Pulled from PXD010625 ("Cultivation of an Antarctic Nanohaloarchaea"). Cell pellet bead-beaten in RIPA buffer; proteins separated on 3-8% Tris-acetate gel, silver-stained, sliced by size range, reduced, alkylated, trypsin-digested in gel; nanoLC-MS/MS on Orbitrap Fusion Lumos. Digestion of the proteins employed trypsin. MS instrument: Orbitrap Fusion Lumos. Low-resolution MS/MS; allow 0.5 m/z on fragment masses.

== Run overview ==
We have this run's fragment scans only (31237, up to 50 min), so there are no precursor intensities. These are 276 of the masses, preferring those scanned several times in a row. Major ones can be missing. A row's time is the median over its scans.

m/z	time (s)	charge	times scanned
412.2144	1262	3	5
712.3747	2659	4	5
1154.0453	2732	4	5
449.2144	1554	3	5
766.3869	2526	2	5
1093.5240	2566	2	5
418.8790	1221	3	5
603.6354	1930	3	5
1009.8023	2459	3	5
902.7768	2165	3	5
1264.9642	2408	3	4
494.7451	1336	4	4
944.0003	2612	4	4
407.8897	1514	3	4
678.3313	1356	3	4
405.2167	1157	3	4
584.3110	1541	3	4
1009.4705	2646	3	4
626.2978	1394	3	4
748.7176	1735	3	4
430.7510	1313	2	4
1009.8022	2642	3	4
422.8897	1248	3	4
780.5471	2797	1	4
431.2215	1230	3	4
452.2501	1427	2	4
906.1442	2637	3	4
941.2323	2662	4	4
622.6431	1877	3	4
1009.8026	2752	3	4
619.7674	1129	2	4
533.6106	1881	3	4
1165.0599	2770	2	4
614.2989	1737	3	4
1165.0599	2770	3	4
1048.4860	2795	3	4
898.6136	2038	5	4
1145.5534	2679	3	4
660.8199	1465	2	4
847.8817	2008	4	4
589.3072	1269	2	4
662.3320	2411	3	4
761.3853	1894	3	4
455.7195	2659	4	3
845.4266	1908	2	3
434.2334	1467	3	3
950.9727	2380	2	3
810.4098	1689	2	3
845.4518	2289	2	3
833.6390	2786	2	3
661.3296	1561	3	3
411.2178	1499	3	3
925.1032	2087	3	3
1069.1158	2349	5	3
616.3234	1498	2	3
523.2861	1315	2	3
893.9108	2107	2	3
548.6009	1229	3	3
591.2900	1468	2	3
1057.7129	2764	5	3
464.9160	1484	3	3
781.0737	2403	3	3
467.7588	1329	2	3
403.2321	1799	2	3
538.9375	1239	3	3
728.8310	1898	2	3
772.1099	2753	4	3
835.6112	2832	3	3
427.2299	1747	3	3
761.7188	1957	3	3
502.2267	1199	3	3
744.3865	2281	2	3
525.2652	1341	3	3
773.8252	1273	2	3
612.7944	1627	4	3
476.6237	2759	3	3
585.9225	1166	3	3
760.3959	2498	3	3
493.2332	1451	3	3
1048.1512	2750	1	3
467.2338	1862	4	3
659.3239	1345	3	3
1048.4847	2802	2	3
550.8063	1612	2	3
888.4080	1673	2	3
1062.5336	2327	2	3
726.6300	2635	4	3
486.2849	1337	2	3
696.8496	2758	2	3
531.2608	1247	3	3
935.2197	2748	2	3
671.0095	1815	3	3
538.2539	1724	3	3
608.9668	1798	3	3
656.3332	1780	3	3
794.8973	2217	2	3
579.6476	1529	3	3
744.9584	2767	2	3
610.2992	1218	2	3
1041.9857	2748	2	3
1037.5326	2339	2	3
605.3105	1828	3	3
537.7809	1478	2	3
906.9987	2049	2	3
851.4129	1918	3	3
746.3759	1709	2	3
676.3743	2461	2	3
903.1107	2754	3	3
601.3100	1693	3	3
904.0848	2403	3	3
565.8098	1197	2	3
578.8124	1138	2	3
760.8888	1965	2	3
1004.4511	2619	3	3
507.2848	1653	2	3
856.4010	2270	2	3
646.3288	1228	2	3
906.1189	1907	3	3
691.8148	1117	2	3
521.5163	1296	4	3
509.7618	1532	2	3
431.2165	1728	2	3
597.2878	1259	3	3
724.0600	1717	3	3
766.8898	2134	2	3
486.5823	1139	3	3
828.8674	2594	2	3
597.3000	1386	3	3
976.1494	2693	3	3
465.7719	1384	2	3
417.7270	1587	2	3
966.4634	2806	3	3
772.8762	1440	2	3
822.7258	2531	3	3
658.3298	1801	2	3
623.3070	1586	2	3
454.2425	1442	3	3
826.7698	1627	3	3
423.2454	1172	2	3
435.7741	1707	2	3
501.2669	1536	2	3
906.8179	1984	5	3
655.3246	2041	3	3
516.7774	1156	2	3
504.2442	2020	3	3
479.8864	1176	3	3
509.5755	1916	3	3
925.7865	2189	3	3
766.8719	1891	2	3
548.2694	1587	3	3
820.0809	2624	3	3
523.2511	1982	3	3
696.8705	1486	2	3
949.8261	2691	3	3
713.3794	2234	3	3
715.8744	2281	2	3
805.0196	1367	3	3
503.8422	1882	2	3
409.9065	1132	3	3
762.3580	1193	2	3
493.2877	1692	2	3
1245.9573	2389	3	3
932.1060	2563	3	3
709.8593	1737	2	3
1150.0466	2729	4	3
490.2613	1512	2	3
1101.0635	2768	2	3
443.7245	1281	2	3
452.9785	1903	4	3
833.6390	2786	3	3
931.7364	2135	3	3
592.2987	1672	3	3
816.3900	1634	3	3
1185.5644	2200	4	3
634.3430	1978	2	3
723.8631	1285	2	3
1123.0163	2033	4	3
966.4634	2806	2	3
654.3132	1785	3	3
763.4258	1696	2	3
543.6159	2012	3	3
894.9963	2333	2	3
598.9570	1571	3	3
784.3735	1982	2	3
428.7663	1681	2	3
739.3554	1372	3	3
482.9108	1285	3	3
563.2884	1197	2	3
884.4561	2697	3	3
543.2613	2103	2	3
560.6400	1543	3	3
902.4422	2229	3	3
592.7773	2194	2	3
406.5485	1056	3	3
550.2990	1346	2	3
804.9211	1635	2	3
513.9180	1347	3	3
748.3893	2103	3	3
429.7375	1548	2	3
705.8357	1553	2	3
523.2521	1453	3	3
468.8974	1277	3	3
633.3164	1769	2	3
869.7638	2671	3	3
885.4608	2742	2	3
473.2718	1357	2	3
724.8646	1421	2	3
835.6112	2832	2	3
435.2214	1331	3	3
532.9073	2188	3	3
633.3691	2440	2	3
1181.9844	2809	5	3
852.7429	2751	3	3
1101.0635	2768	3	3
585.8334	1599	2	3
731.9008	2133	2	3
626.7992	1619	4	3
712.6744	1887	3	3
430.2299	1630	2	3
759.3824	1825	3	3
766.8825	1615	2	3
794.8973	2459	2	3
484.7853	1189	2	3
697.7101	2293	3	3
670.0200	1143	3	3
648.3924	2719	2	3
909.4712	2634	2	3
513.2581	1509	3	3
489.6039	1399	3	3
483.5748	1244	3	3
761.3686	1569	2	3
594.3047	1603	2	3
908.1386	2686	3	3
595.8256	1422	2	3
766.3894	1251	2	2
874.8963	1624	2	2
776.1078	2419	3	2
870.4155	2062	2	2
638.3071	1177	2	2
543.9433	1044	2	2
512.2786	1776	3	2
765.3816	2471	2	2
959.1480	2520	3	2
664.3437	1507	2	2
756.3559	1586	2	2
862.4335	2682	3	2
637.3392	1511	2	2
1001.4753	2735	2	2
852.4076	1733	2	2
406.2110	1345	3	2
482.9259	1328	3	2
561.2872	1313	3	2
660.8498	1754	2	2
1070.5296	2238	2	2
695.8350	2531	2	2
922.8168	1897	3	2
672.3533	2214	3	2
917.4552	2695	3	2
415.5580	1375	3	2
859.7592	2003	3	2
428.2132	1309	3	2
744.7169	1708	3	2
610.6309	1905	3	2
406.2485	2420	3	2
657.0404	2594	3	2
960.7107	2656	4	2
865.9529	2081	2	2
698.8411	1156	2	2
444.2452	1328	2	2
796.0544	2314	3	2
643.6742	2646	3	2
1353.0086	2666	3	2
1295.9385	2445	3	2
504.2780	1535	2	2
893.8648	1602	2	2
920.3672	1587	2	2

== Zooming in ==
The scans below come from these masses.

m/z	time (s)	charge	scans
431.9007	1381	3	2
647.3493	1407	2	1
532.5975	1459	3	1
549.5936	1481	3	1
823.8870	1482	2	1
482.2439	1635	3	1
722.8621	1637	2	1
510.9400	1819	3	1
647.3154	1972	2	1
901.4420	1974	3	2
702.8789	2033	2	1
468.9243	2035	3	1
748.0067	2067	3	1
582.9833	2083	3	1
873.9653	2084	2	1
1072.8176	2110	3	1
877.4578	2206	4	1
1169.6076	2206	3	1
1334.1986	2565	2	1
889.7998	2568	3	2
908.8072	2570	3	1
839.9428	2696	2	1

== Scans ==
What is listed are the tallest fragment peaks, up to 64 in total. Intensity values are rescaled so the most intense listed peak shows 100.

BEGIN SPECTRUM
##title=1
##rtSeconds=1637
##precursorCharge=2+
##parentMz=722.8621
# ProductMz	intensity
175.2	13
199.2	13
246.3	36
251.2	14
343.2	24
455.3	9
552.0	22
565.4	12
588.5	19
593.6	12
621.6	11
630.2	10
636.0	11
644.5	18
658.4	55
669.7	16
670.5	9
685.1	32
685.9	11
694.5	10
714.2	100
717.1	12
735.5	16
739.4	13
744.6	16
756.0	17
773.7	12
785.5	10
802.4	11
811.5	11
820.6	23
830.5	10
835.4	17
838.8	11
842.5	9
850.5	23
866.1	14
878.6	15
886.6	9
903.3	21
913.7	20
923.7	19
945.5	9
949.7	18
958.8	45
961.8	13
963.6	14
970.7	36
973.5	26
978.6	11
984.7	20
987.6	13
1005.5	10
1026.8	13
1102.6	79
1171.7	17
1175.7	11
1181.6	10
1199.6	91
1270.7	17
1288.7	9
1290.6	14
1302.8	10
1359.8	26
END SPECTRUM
Marked peaks:
175.2 → y1
246.3 → y2
835.4 → y7
1005.5 → y9
1102.6 → y10
552.0 → y10^2
658.4 → y12^2
343.2 → b3
739.4 → b7
886.6 → b8
973.5 → b9
1199.6 → b11
1270.7 → b12
636.0 → b12^2
455.3 → y4-17
1181.6 → b11-18
945.5 → a9
714.2 → prec-18^2
ID: EGRPGIEFSPEAR (0.99)

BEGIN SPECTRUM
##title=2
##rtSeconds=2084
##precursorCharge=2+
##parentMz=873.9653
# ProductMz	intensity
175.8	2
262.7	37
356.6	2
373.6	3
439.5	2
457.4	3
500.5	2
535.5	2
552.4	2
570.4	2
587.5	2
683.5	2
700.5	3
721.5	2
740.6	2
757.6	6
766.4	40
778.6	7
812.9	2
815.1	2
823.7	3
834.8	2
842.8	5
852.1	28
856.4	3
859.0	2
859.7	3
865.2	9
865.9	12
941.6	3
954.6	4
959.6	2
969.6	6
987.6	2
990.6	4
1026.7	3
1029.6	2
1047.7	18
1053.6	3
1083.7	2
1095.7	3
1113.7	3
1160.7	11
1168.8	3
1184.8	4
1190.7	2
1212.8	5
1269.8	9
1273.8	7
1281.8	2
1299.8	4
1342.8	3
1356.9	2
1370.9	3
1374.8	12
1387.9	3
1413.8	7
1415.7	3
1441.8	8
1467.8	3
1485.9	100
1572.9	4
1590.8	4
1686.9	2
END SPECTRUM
Marked peaks:
721.5 → y7
990.6 → y10
1047.7 → y11
1160.7 → y12
1273.8 → y13
1374.8 → y14
766.4 → y15^2
823.7 → y16^2
587.5 → b5
700.5 → b6
757.6 → b7
969.6 → b9
1026.7 → b10
1113.7 → b11
1212.8 → b12
1299.8 → b13
1370.9 → b14
1485.9 → b15
1572.9 → b16
1029.6 → y11-18
1356.9 → y14-18
457.4 → b4-17
570.4 → b5-17
683.5 → b6-17
740.6 → b7-17
1095.7 → b11-18
1281.8 → b13-18
1467.8 → b15-18
941.6 → a9
1184.8 → a12
1342.8 → a14
865.2 → prec-18^2
865.9 → prec-17^2
ID: TDRTLLGIVGSVSADSR (0.90)

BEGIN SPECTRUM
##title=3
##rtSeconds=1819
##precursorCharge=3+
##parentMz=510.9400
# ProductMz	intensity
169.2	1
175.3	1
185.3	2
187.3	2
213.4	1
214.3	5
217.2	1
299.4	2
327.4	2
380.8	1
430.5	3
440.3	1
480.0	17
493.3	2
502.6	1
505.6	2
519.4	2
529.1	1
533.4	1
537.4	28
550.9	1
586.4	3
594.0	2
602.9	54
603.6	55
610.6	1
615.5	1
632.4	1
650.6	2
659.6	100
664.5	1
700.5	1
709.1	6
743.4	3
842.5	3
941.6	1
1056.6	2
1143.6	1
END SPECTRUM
Marked peaks:
480.0 → y8^2
537.4 → y9^2
602.9 → y10^2
709.1 → y12^2
214.3 → b3
842.5 → y7-17
594.0 → y10-18^2
650.6 → y11-18^2
659.6 → y5 or y11^2
ID: GGVIMDVVTREQAR (0.99)

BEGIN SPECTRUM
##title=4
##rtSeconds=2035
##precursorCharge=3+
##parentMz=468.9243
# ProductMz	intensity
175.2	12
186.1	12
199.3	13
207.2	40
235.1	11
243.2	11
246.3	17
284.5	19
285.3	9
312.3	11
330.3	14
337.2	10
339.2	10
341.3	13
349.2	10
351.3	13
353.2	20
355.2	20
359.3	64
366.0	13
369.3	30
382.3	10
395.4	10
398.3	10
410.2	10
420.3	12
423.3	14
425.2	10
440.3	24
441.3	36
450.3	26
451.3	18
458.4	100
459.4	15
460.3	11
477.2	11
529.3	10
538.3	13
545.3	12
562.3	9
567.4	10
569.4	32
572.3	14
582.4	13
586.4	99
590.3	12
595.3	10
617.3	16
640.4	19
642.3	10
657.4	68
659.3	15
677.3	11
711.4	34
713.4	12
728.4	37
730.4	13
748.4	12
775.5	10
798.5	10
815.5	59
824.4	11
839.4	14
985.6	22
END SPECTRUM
Marked peaks:
175.2 → y1
246.3 → y2
359.3 → y3
458.4 → y4
586.4 → y5
657.4 → y6
728.4 → y7
815.5 → y8
985.6 → y10
235.1 → b2
349.2 → b3
420.3 → b4
477.2 → b5
590.3 → b6
677.3 → b7
339.2 → b7^2
748.4 → b8
410.2 → b9^2
440.3 → y4-18
441.3 → y4-17
569.4 → y5-17
640.4 → y6-17
798.5 → y8-17
572.3 → b6-18
330.3 → b7-18^2
730.4 → b8-18
207.2 → a2
562.3 → a6
659.3 → y13^2 or b7-18
459.4 → y4 isotope
ID: SFNAGLSAAQVLAR (0.99)

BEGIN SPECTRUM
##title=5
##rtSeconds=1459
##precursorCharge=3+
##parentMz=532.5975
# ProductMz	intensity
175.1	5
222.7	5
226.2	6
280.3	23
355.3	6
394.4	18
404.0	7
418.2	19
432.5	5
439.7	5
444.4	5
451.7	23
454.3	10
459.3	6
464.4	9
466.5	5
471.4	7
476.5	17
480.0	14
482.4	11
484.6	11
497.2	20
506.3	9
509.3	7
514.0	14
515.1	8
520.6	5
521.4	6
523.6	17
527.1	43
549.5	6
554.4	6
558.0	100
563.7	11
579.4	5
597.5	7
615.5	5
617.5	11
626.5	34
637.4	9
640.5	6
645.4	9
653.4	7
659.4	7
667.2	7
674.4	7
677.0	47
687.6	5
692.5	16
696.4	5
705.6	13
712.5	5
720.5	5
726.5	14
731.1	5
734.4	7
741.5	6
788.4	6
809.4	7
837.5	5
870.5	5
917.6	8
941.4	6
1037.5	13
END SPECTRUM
Marked peaks:
175.1 → y1
444.4 → y3
222.7 → y3^2
280.3 → y4^2
674.4 → y5
394.4 → y6^2
509.3 → y8^2
558.0 → y9^2
626.5 → y10^2
418.2 → y10^3
677.0 → y11^2
726.5 → y12^2
484.6 → y12^3
514.0 → y13^3
482.4 → b5
579.4 → b6
809.4 → b8
1037.5 → b10
617.5 → y10-18^2
226.2 → b3-18
454.3 → a5
451.7 → y7^2 or y11^3
ID: GSVTHPDDLDDRIR (0.99)

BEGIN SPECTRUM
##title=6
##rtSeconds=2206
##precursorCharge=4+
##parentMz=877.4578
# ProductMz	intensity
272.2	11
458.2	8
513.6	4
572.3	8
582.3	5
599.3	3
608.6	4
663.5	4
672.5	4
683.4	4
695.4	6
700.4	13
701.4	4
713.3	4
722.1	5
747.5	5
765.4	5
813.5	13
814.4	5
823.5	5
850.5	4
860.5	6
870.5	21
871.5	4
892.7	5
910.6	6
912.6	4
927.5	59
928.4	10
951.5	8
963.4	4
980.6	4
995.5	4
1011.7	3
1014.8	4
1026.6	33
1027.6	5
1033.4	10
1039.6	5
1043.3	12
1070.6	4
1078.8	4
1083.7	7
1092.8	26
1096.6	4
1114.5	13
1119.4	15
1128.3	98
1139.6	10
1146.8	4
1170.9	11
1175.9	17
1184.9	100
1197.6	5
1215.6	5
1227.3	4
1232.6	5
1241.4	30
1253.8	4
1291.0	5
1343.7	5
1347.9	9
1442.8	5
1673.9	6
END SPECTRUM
Marked peaks:
272.2 → y2
458.2 → y4
572.3 → y5
700.4 → y6
813.5 → y7
870.5 → y8
927.5 → y9
1026.6 → y10
1139.6 → y11
1033.4 → y21^2
1146.8 → y23^2
582.3 → b5
695.4 → b6
823.5 → b7
951.5 → b8
1114.5 → b9
1215.6 → b10
1343.7 → b11
672.5 → b11^2
1442.8 → b12
892.7 → b16^2
1014.8 → b18^2
1043.3 → b19^2
1092.8 → b20^2
1128.3 → b21^2
1184.9 → b22^2
1241.4 → b23^2
1347.9 → b26^2
1096.6 → b9-18
1197.6 → b10-18
1083.7 → b20-18^2
1175.9 → b22-18^2
1119.4 → b21-18^2 or b21-17^2
701.4 → y6 isotope
814.4 → y7 isotope
871.5 → y8 isotope
928.4 → y9 isotope
1027.6 → y10 isotope
ID: EVTDHIQQYTQVGGARPFGVALIVGGIQNGEPR (0.99)

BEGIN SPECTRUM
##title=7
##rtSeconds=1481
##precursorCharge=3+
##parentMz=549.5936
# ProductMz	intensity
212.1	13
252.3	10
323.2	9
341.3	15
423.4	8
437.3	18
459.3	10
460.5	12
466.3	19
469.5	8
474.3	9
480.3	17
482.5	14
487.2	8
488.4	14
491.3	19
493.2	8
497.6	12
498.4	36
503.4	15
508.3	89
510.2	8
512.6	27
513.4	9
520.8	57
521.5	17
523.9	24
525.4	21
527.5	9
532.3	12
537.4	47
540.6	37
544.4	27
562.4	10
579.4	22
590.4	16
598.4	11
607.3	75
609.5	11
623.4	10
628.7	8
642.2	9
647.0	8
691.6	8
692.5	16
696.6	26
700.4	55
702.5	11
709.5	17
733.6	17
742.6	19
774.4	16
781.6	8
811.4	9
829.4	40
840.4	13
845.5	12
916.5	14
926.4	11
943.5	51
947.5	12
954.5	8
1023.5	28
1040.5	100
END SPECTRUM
Marked peaks:
466.3 → y3
537.4 → y4
700.4 → y5
829.4 → y6
943.5 → y7
1040.5 → y8
520.8 → y8^2
252.3 → b2
323.2 → b3
437.3 → b4
508.3 → b5
607.3 → b6
947.5 → b9
474.3 → b9^2
811.4 → y6-18
926.4 → y7-17
1023.5 → y8-17
491.3 → b5-17
590.4 → b6-17
480.3 → a5
579.4 → a6
ID: NHANAVPNEYAQYR (0.99)

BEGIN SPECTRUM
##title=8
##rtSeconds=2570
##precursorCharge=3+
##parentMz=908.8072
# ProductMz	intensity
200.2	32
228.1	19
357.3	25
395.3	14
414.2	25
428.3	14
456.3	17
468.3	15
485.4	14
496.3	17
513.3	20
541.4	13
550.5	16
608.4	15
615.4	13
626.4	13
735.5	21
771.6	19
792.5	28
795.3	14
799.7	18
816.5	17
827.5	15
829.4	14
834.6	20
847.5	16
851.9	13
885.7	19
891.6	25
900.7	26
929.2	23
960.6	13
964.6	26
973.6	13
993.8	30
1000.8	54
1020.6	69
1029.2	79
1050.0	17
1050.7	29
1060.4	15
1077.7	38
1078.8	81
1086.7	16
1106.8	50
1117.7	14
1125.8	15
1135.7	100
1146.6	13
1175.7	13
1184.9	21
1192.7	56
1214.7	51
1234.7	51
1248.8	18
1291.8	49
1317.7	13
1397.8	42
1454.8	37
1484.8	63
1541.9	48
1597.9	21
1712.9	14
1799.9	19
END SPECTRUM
Marked peaks: -
ID: no confident match

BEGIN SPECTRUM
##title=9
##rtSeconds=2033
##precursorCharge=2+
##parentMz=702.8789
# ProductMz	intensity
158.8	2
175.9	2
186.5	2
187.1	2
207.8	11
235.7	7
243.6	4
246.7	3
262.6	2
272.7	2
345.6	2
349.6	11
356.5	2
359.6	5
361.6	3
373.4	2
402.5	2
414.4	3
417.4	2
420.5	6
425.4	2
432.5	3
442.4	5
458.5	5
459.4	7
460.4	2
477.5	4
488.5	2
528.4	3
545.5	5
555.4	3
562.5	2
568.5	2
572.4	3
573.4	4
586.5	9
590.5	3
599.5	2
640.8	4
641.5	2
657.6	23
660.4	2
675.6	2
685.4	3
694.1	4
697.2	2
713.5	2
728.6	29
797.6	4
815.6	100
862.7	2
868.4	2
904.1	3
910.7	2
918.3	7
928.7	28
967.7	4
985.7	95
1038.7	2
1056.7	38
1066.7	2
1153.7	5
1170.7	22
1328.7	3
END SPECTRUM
The same neutral mass as scan 4, in a different charge state and at about the same time. Recurring here: scan 4's b6, y3, y4, y5, y6, y7, y8 and y10.
Marked peaks:
359.6 → y3
458.5 → y4
586.5 → y5
657.6 → y6
728.6 → y7
815.6 → y8
928.7 → y9
985.7 → y10
1056.7 → y11
1170.7 → y12
420.5 → b4
477.5 → b5
590.5 → b6
568.5 → y5-18
797.6 → y8-18
967.7 → y10-18
402.5 → b4-18
459.4 → b5-18
572.4 → b6-18
573.4 → b6-17
562.5 → a6
694.1 → prec-18^2
ID: SFNAGLSAAQVLAR (0.90)

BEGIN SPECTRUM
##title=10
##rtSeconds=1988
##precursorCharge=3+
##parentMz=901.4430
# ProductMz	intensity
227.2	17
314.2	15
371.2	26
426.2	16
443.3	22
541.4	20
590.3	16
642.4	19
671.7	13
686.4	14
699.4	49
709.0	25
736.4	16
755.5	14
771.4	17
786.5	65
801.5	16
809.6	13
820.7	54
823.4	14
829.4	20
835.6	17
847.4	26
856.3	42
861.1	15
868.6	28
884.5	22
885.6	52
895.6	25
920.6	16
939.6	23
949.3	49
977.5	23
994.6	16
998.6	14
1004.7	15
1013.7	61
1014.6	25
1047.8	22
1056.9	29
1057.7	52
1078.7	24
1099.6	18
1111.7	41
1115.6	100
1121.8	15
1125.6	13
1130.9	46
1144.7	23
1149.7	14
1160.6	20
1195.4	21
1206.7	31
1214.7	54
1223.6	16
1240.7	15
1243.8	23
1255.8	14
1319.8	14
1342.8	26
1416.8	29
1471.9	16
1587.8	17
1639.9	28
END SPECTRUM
Marked peaks:
371.2 → y3
541.4 → y5
642.4 → y6
699.4 → y7
786.5 → y8
885.6 → y9
1014.6 → y10
1115.6 → y11
1214.7 → y12
1342.8 → y13
1471.9 → y14
1639.9 → y16
820.7 → y16^2
856.3 → y17^2
920.6 → y18^2
949.3 → y19^2
1013.7 → y20^2
1130.9 → y22^2
1195.4 → y23^2
1243.8 → y24^2
314.2 → b3
590.3 → b5
1160.6 → b11
1587.8 → b15
868.6 → y9-17
1004.7 → y20-18^2
1121.8 → y22-18^2
1255.8 → b25-18^2
443.3 → b4 or y9^2
671.7 → b13-18^2 or y13^2
895.6 → prec-18^3
ID: [Acetyl]-SSPEFSEGEAPAEKVTEVSGTGIPVR (0.99)

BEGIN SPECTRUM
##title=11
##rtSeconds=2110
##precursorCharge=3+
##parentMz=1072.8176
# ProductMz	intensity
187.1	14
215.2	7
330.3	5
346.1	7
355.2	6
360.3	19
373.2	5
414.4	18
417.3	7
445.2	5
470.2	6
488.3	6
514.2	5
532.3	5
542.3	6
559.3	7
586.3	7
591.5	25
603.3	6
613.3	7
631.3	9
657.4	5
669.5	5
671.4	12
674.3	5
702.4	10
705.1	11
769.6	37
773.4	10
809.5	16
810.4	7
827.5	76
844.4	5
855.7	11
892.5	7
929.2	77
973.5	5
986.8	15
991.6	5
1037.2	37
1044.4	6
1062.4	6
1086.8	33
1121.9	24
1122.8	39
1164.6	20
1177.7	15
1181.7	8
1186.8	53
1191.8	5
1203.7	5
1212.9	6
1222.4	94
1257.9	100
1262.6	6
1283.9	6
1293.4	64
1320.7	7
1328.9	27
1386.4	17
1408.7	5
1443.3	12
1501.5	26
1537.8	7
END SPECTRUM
Marked peaks:
360.3 → y4
631.3 → y6
827.5 → y8
414.4 → y8^2
1181.7 → y12
591.5 → y12^2
669.5 → y14^2
1408.7 → y15
705.1 → y15^2
1537.8 → y16
769.6 → y16^2
855.7 → y18^2
929.2 → y19^2
986.8 → y20^2
1037.2 → y21^2
1086.8 → y22^2
1121.9 → y23^2
1186.8 → y24^2
1222.4 → y25^2
1257.9 → y26^2
1328.9 → y28^2
1386.4 → y29^2
1501.5 → y31^2
330.3 → b3
445.2 → b4
702.4 → b7
773.4 → b8
844.4 → b9
973.5 → b10
1044.4 → b11
1164.6 → y12-17
1262.6 → y13-18
1320.7 → y14-17
1177.7 → y24-18^2
542.3 → b5-18
187.1 → a2
417.3 → a4
603.3 → a6
674.3 → a7
1293.4 → y27^2 or b27^2
ID: DVDDDAAAAEAVTDFGDEAGVPAADPVRDGAGR with an M+1 precursor (0.99)

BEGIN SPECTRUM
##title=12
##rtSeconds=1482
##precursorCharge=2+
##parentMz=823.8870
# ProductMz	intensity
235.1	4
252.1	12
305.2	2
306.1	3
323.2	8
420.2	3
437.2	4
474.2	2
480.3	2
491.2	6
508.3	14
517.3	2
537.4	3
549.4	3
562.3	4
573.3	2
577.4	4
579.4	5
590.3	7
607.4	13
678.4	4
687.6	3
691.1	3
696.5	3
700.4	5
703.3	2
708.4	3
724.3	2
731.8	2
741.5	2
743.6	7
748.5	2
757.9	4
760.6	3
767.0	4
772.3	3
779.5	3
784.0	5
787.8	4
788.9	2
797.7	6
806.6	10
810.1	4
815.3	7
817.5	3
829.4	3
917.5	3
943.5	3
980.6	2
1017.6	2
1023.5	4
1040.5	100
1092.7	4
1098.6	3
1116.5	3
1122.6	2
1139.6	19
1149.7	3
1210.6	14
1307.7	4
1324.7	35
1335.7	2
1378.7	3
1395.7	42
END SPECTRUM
The same neutral mass as scan 7, in a different charge state and at about the same time. Recurring here: scan 7's b4, b5, b6, y4, y5, y6, y7 and y8.
Marked peaks:
537.4 → y4
700.4 → y5
829.4 → y6
943.5 → y7
1040.5 → y8
1139.6 → y9
1210.6 → y10
1324.7 → y11
1395.7 → y12
767.0 → y13^2
252.1 → b2
323.2 → b3
437.2 → b4
508.3 → b5
607.4 → b6
1023.5 → y8-17
1122.6 → y9-17
1307.7 → y11-17
1378.7 → y12-17
235.1 → b2-17
305.2 → b3-18
306.1 → b3-17
420.2 → b4-17
491.2 → b5-17
590.3 → b6-17
1092.7 → b10-18
480.3 → a5
579.4 → a6
ID: NHANAVPNEYAQYR (0.99)

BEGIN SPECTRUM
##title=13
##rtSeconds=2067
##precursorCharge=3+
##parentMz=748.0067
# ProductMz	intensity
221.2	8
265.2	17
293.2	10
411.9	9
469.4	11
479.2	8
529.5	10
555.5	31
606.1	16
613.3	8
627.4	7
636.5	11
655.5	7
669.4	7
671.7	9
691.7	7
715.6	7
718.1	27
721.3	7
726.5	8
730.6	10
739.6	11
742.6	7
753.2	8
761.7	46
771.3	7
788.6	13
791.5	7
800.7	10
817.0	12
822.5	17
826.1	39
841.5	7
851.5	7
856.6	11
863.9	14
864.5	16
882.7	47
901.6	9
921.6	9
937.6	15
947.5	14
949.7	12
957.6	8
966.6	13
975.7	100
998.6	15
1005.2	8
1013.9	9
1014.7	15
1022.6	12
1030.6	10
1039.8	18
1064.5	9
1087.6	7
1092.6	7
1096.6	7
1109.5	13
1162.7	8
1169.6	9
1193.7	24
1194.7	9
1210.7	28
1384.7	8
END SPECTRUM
Marked peaks:
822.5 → y6
411.9 → y6^2
937.6 → y7
469.4 → y7^2
1109.5 → y9
555.5 → y9^2
613.3 → y10^2
669.4 → y11^2
718.1 → y12^2
761.7 → y13^2
826.1 → y14^2
882.7 → y15^2
975.7 → y17^2
293.2 → b2
479.2 → b4
721.3 → b6
739.6 → b14^2
863.9 → b16^2
1092.6 → y9-17
817.0 → y14-18^2
966.6 → y17-18^2
730.6 → b14-18^2
265.2 → a2
ID: YEGELESPLDGDDGTFRWR (0.99)

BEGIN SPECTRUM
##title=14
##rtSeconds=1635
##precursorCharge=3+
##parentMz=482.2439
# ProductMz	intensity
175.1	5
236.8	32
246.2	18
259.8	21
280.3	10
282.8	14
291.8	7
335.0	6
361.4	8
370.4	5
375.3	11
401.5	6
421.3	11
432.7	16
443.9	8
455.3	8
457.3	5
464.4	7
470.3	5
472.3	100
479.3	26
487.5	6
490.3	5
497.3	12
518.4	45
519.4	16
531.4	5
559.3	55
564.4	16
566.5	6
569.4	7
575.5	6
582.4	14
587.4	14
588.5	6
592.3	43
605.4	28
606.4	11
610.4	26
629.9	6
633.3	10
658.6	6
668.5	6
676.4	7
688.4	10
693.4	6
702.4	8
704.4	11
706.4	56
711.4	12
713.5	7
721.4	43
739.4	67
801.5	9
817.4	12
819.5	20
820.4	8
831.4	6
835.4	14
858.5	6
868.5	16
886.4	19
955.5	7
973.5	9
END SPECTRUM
The same neutral mass as scan 1, at another charge and at about the same time. Shared peaks include that scan's b7, b8, b9, y1, y2, y7 and y12^2.
Marked peaks:
175.1 → y1
246.2 → y2
375.3 → y3
472.3 → y4
236.8 → y4^2
559.3 → y5
280.3 → y5^2
706.4 → y6
835.4 → y7
629.9 → y11^2
658.6 → y12^2
497.3 → b5
610.4 → b6
739.4 → b7
370.4 → b7^2
886.4 → b8
443.9 → b8^2
973.5 → b9
487.5 → b9^2
455.3 → y4-17
688.4 → y6-18
817.4 → y7-18
479.3 → b5-18
721.4 → b7-18
361.4 → b7-18^2
868.5 → b8-18
955.5 → b9-18
ID: EGRPGIEFSPEAR (0.99)

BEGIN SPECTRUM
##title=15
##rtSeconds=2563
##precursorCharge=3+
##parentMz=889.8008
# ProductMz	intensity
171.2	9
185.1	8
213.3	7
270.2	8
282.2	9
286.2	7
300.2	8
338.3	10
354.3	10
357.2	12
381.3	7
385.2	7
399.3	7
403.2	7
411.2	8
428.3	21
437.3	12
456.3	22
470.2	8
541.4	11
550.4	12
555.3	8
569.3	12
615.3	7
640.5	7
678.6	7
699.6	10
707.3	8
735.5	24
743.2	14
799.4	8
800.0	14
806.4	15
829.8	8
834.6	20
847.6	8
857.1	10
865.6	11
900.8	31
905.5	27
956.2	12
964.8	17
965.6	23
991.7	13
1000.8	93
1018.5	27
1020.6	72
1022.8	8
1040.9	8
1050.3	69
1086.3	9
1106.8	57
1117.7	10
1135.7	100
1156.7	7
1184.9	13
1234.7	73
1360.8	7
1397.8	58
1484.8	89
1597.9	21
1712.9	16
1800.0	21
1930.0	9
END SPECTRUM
Marked peaks:
338.3 → y2
437.3 → y3
550.4 → y4
678.6 → y5
735.5 → y6
834.6 → y7
1020.6 → y9
1135.7 → y10
1234.7 → y11
1397.8 → y12
699.6 → y12^2
1484.8 → y13
743.2 → y13^2
1597.9 → y14
799.4 → y14^2
1712.9 → y15
857.1 → y15^2
1800.0 → y16
900.8 → y16^2
964.8 → y17^2
1000.8 → y18^2
1050.3 → y19^2
1106.8 → y20^2
1184.9 → y22^2
171.2 → b2
300.2 → b3
357.2 → b4
456.3 → b5
569.3 → b6
1117.7 → y10-18
956.2 → y17-18^2
991.7 → y18-18^2
282.2 → b3-18
428.3 → a5
541.4 → a6
640.5 → a7
ID: GLEGVLVAESDLSYVDGEVGKLVYR (0.99)

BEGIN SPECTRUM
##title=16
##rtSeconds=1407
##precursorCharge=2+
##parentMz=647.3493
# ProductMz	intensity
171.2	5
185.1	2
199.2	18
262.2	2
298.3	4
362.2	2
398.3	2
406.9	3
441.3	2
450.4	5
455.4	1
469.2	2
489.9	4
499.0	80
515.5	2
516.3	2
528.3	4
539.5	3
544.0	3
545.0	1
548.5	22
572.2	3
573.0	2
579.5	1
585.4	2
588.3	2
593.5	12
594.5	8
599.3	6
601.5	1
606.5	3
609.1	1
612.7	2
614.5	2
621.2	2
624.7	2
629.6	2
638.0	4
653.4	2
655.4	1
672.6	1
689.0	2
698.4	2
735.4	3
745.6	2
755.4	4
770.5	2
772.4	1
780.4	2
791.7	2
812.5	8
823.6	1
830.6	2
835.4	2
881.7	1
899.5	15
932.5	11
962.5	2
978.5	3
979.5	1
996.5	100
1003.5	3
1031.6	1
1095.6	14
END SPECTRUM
Marked peaks:
262.2 → y2
528.3 → y4
599.3 → y5
698.4 → y6
755.4 → y7
812.5 → y8
406.9 → y8^2
899.5 → y9
450.4 → y9^2
996.5 → y10
499.0 → y10^2
1095.6 → y11
548.5 → y11^2
199.2 → b2
298.3 → b3
539.5 → b6
978.5 → y10-18
171.2 → a2
ID: VVVPSGGVAHESR (0.99)

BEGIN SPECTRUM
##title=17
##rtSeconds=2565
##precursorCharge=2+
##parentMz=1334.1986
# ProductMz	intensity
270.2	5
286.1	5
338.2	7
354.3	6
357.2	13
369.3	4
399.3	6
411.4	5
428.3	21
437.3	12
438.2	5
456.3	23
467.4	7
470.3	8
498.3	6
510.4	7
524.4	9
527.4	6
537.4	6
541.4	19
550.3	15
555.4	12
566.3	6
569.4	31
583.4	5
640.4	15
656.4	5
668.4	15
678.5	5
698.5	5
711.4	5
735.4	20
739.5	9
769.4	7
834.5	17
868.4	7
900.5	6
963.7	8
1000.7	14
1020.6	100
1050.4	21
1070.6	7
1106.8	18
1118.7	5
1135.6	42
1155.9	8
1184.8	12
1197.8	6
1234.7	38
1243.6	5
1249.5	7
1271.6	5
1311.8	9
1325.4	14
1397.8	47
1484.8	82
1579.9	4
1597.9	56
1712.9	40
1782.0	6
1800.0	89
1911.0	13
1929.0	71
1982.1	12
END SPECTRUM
Same neutral mass as scan 15, in a different charge state and at about the same time. The peaks in common include that scan's y14, y15, y16, y16^2, y18^2, y19^2, y20^2 and y22^2.
Marked peaks:
338.2 → y2
437.3 → y3
550.3 → y4
678.5 → y5
735.4 → y6
834.5 → y7
963.7 → y8
1020.6 → y9
1135.6 → y10
1234.7 → y11
1397.8 → y12
1484.8 → y13
1597.9 → y14
1712.9 → y15
1800.0 → y16
900.5 → y16^2
1929.0 → y17
1000.7 → y18^2
1050.4 → y19^2
1106.8 → y20^2
1184.8 → y22^2
357.2 → b4
456.3 → b5
569.4 → b6
668.4 → b7
739.5 → b8
868.4 → b9
1070.6 → b11
1118.7 → y10-17
1579.9 → y14-18
1782.0 → y16-18
1911.0 → y17-18
1982.1 → y18-18
428.3 → a5
541.4 → a6
640.4 → a7
711.4 → a8
1325.4 → prec-18^2
ID: GLEGVLVAESDLSYVDGEVGKLVYR (0.99)

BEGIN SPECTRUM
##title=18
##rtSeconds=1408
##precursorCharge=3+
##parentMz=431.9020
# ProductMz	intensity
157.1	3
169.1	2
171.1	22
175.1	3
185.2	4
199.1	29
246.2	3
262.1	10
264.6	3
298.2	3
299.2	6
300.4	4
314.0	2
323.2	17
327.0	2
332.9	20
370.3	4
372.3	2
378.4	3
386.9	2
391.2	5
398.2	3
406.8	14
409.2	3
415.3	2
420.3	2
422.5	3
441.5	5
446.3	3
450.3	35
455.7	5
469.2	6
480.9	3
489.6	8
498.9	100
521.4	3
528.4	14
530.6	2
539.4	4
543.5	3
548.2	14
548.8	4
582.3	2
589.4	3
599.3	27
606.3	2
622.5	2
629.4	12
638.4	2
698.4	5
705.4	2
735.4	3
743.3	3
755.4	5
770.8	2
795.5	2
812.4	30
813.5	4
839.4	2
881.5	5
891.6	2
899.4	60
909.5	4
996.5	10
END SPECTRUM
Same neutral mass as scan 16, in a different charge state and at about the same time. The peaks in common include scan 16's y7, y8, y8^2, y9, y9^2, y10, y10^2 and y11^2.
Marked peaks:
175.1 → y1
262.1 → y2
391.2 → y3
528.4 → y4
599.3 → y5
698.4 → y6
755.4 → y7
812.4 → y8
406.8 → y8^2
899.4 → y9
450.3 → y9^2
996.5 → y10
498.9 → y10^2
332.9 → y10^3
548.2 → y11^2
199.1 → b2
298.2 → b3
157.1 → y1-18
582.3 → y5-17
881.5 → y9-18
521.4 → b6-18
171.1 → a2
813.5 → y8 isotope
ID: VVVPSGGVAHESR (0.99)

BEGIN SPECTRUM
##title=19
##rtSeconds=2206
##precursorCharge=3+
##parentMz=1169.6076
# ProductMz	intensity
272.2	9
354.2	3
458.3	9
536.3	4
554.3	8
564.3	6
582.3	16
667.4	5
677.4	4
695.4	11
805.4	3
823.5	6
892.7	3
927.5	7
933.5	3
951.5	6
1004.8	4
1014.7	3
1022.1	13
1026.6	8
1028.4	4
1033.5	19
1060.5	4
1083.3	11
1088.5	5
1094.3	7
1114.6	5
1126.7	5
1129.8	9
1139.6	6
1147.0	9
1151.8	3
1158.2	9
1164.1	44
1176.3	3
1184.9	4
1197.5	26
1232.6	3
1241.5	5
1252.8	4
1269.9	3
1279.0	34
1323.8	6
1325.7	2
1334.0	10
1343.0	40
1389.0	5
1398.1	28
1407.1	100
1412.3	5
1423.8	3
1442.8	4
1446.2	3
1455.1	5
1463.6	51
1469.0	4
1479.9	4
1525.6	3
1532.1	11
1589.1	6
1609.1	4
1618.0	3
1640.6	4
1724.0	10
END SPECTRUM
Same neutral mass as scan 6, in a different charge state and at about the same time. Recurring here: scan 6's b23^2, y2, y4, y9, y10, y11, y21^2 and y23^2.
Marked peaks:
272.2 → y2
458.3 → y4
927.5 → y9
1026.6 → y10
1139.6 → y11
1252.8 → y12
1323.8 → y13
1479.9 → y15
1724.0 → y17
1004.8 → y20^2
1033.5 → y21^2
1147.0 → y23^2
1279.0 → y25^2
1343.0 → y26^2
1407.1 → y27^2
1463.6 → y28^2
1532.1 → y29^2
582.3 → b5
695.4 → b6
823.5 → b7
951.5 → b8
1114.6 → b9
1442.8 → b12
892.7 → b16^2
1014.7 → b18^2
1184.9 → b22^2
1241.5 → b23^2
1525.6 → b29^2
1269.9 → y25-18^2
1334.0 → y26-18^2
1398.1 → y27-18^2
564.3 → b5-18
677.4 → b6-18
933.5 → b8-18
1325.7 → b11-18
667.4 → a6
554.3 → y5-18 or a5
1197.5 → y24^2 or b10-18
1164.1 → prec-18^3
ID: EVTDHIQQYTQVGGARPFGVALIVGGIQNGEPR (0.99)

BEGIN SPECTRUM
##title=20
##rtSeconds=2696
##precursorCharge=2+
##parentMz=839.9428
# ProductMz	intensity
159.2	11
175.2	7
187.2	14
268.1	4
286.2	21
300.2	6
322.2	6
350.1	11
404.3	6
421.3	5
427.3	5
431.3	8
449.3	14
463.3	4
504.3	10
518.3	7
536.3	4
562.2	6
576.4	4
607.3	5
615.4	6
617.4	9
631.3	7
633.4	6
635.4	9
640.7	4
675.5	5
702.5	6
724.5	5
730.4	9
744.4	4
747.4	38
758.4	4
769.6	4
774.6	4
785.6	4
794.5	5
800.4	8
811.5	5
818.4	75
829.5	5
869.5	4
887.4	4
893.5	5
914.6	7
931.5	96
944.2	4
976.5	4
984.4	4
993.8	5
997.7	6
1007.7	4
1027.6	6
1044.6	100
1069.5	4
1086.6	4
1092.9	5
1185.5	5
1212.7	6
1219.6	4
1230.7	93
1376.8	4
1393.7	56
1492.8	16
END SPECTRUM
Marked peaks:
175.2 → y1
504.3 → y4
633.4 → y5
747.4 → y6
818.4 → y7
931.5 → y8
1044.6 → y9
1230.7 → y10
1393.7 → y11
1492.8 → y12
187.2 → b2
286.2 → b3
449.3 → b4
635.4 → b5
615.4 → y5-18
800.4 → y7-18
1027.6 → y9-17
1212.7 → y10-18
1376.8 → y11-17
268.1 → b3-18
431.3 → b4-18
617.4 → b5-18
421.3 → a4
730.4 → b6-18 or y6-17
ID: SVVYWLLANETLDR (0.99)

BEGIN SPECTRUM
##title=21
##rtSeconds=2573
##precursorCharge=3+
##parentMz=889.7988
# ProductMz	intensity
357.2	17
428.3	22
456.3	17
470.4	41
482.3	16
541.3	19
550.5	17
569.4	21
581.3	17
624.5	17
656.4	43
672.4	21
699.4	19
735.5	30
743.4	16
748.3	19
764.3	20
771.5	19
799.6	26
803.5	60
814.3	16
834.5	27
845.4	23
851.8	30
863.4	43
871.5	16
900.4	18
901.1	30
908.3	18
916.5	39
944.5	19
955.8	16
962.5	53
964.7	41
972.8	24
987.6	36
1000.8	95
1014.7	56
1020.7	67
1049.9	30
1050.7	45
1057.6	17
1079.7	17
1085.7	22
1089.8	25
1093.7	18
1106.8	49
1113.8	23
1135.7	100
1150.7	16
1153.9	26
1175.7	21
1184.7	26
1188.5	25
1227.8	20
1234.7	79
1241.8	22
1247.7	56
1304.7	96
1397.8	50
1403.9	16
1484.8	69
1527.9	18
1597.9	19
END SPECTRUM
The same precursor as scan 15 and at about the same time. Recurring here: that scan's y12^2, y13, y14, y14^2, y16^2, y18^2, y20^2 and y22^2.
Marked peaks:
550.5 → y4
735.5 → y6
834.5 → y7
482.3 → y8^2
1020.7 → y9
1135.7 → y10
1234.7 → y11
1397.8 → y12
699.4 → y12^2
1484.8 → y13
1597.9 → y14
799.6 → y14^2
900.4 → y16^2
1000.8 → y18^2
1106.8 → y20^2
1184.7 → y22^2
357.2 → b4
456.3 → b5
569.4 → b6
1175.7 → y22-18^2
428.3 → a5
541.3 → a6
ID: GLEGVLVAESDLSYVDGEVGKLVYR (0.99)

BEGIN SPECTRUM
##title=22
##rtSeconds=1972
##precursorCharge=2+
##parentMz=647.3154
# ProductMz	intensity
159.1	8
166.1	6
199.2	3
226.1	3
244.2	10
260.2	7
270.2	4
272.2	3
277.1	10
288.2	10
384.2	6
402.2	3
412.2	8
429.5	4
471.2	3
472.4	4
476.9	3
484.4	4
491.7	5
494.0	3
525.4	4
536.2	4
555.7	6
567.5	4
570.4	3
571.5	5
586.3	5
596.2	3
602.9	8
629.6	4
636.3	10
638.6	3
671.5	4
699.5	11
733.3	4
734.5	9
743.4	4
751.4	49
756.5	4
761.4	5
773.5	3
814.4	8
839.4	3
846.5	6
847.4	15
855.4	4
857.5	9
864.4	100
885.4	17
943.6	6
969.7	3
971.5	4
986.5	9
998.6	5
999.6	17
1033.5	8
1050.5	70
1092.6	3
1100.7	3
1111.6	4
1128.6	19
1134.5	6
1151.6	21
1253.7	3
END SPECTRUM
Marked peaks:
166.1 → y1
636.3 → y5
751.4 → y6
864.4 → y7
1050.5 → y8
1151.6 → y9
244.2 → b3
814.4 → b7
885.4 → b8
999.6 → b9
1128.6 → b10
277.1 → y2-18
733.3 → y6-18
846.5 → y7-18
847.4 → y7-17
1033.5 → y8-17
1134.5 → y9-17
602.9 → y10-18^2
226.1 → b3-18
412.2 → b4-18
525.4 → b5-18
1111.6 → b10-17
402.2 → a4
857.5 → a8
971.5 → a9
1100.7 → a10
159.1 → imm. W
ID: AATWIDRANEF (0.99)

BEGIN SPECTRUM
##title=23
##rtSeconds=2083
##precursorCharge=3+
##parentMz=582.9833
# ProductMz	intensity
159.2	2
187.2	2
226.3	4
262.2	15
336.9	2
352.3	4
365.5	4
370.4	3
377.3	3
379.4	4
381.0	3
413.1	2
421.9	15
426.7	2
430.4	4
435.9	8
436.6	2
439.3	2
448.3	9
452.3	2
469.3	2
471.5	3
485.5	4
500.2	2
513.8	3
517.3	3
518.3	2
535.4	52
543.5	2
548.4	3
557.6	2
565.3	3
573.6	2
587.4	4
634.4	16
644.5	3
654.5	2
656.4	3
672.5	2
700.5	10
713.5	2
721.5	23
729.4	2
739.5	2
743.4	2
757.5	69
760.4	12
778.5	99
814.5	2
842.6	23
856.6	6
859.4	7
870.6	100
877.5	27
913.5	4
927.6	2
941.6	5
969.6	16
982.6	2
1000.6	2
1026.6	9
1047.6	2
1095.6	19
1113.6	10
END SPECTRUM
Same neutral mass as scan 2, in a different charge state and at about the same time. Shared peaks include that scan's b5, b6, b7, b9, b10, b11, y7 and y11.
Marked peaks:
262.2 → y2
377.3 → y3
448.3 → y4
535.4 → y5
634.4 → y6
721.5 → y7
778.5 → y8
877.5 → y9
1047.6 → y11
587.4 → b5
700.5 → b6
757.5 → b7
379.4 → b7^2
870.6 → b8
435.9 → b8^2
969.6 → b9
485.5 → b9^2
1026.6 → b10
513.8 → b10^2
1113.6 → b11
517.3 → y5-18
760.4 → y8-18
739.5 → b7-18
1095.6 → b11-18
548.4 → b11-18^2
672.5 → a6
842.6 → a8
ID: TDRTLLGIVGSVSADSR (0.99)

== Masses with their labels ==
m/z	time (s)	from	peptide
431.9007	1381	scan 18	VVVPSGGVAHESR
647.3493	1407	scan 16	VVVPSGGVAHESR
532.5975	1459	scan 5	GSVTHPDDLDDRIR
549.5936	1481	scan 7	NHANAVPNEYAQYR
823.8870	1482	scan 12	NHANAVPNEYAQYR
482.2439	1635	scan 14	EGRPGIEFSPEAR
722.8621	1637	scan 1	EGRPGIEFSPEAR
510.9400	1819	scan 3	GGVIMDVVTREQAR
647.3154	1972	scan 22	AATWIDRANEF
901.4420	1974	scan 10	[Acetyl]-SSPEFSEGEAPAEKVTEVSGTGIPVR
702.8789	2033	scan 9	SFNAGLSAAQVLAR
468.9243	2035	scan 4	SFNAGLSAAQVLAR
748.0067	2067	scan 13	YEGELESPLDGDDGTFRWR
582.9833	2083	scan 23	TDRTLLGIVGSVSADSR
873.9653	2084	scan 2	TDRTLLGIVGSVSADSR
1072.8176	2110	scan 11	DVDDDAAAAEAVTDFGDEAGVPAADPVRDGAGR with an M+1 precursor
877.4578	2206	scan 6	EVTDHIQQYTQVGGARPFGVALIVGGIQNGEPR
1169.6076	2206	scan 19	EVTDHIQQYTQVGGARPFGVALIVGGIQNGEPR
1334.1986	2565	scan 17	GLEGVLVAESDLSYVDGEVGKLVYR
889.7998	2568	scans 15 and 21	GLEGVLVAESDLSYVDGEVGKLVYR
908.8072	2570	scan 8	unknown
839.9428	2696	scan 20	SVVYWLLANETLDR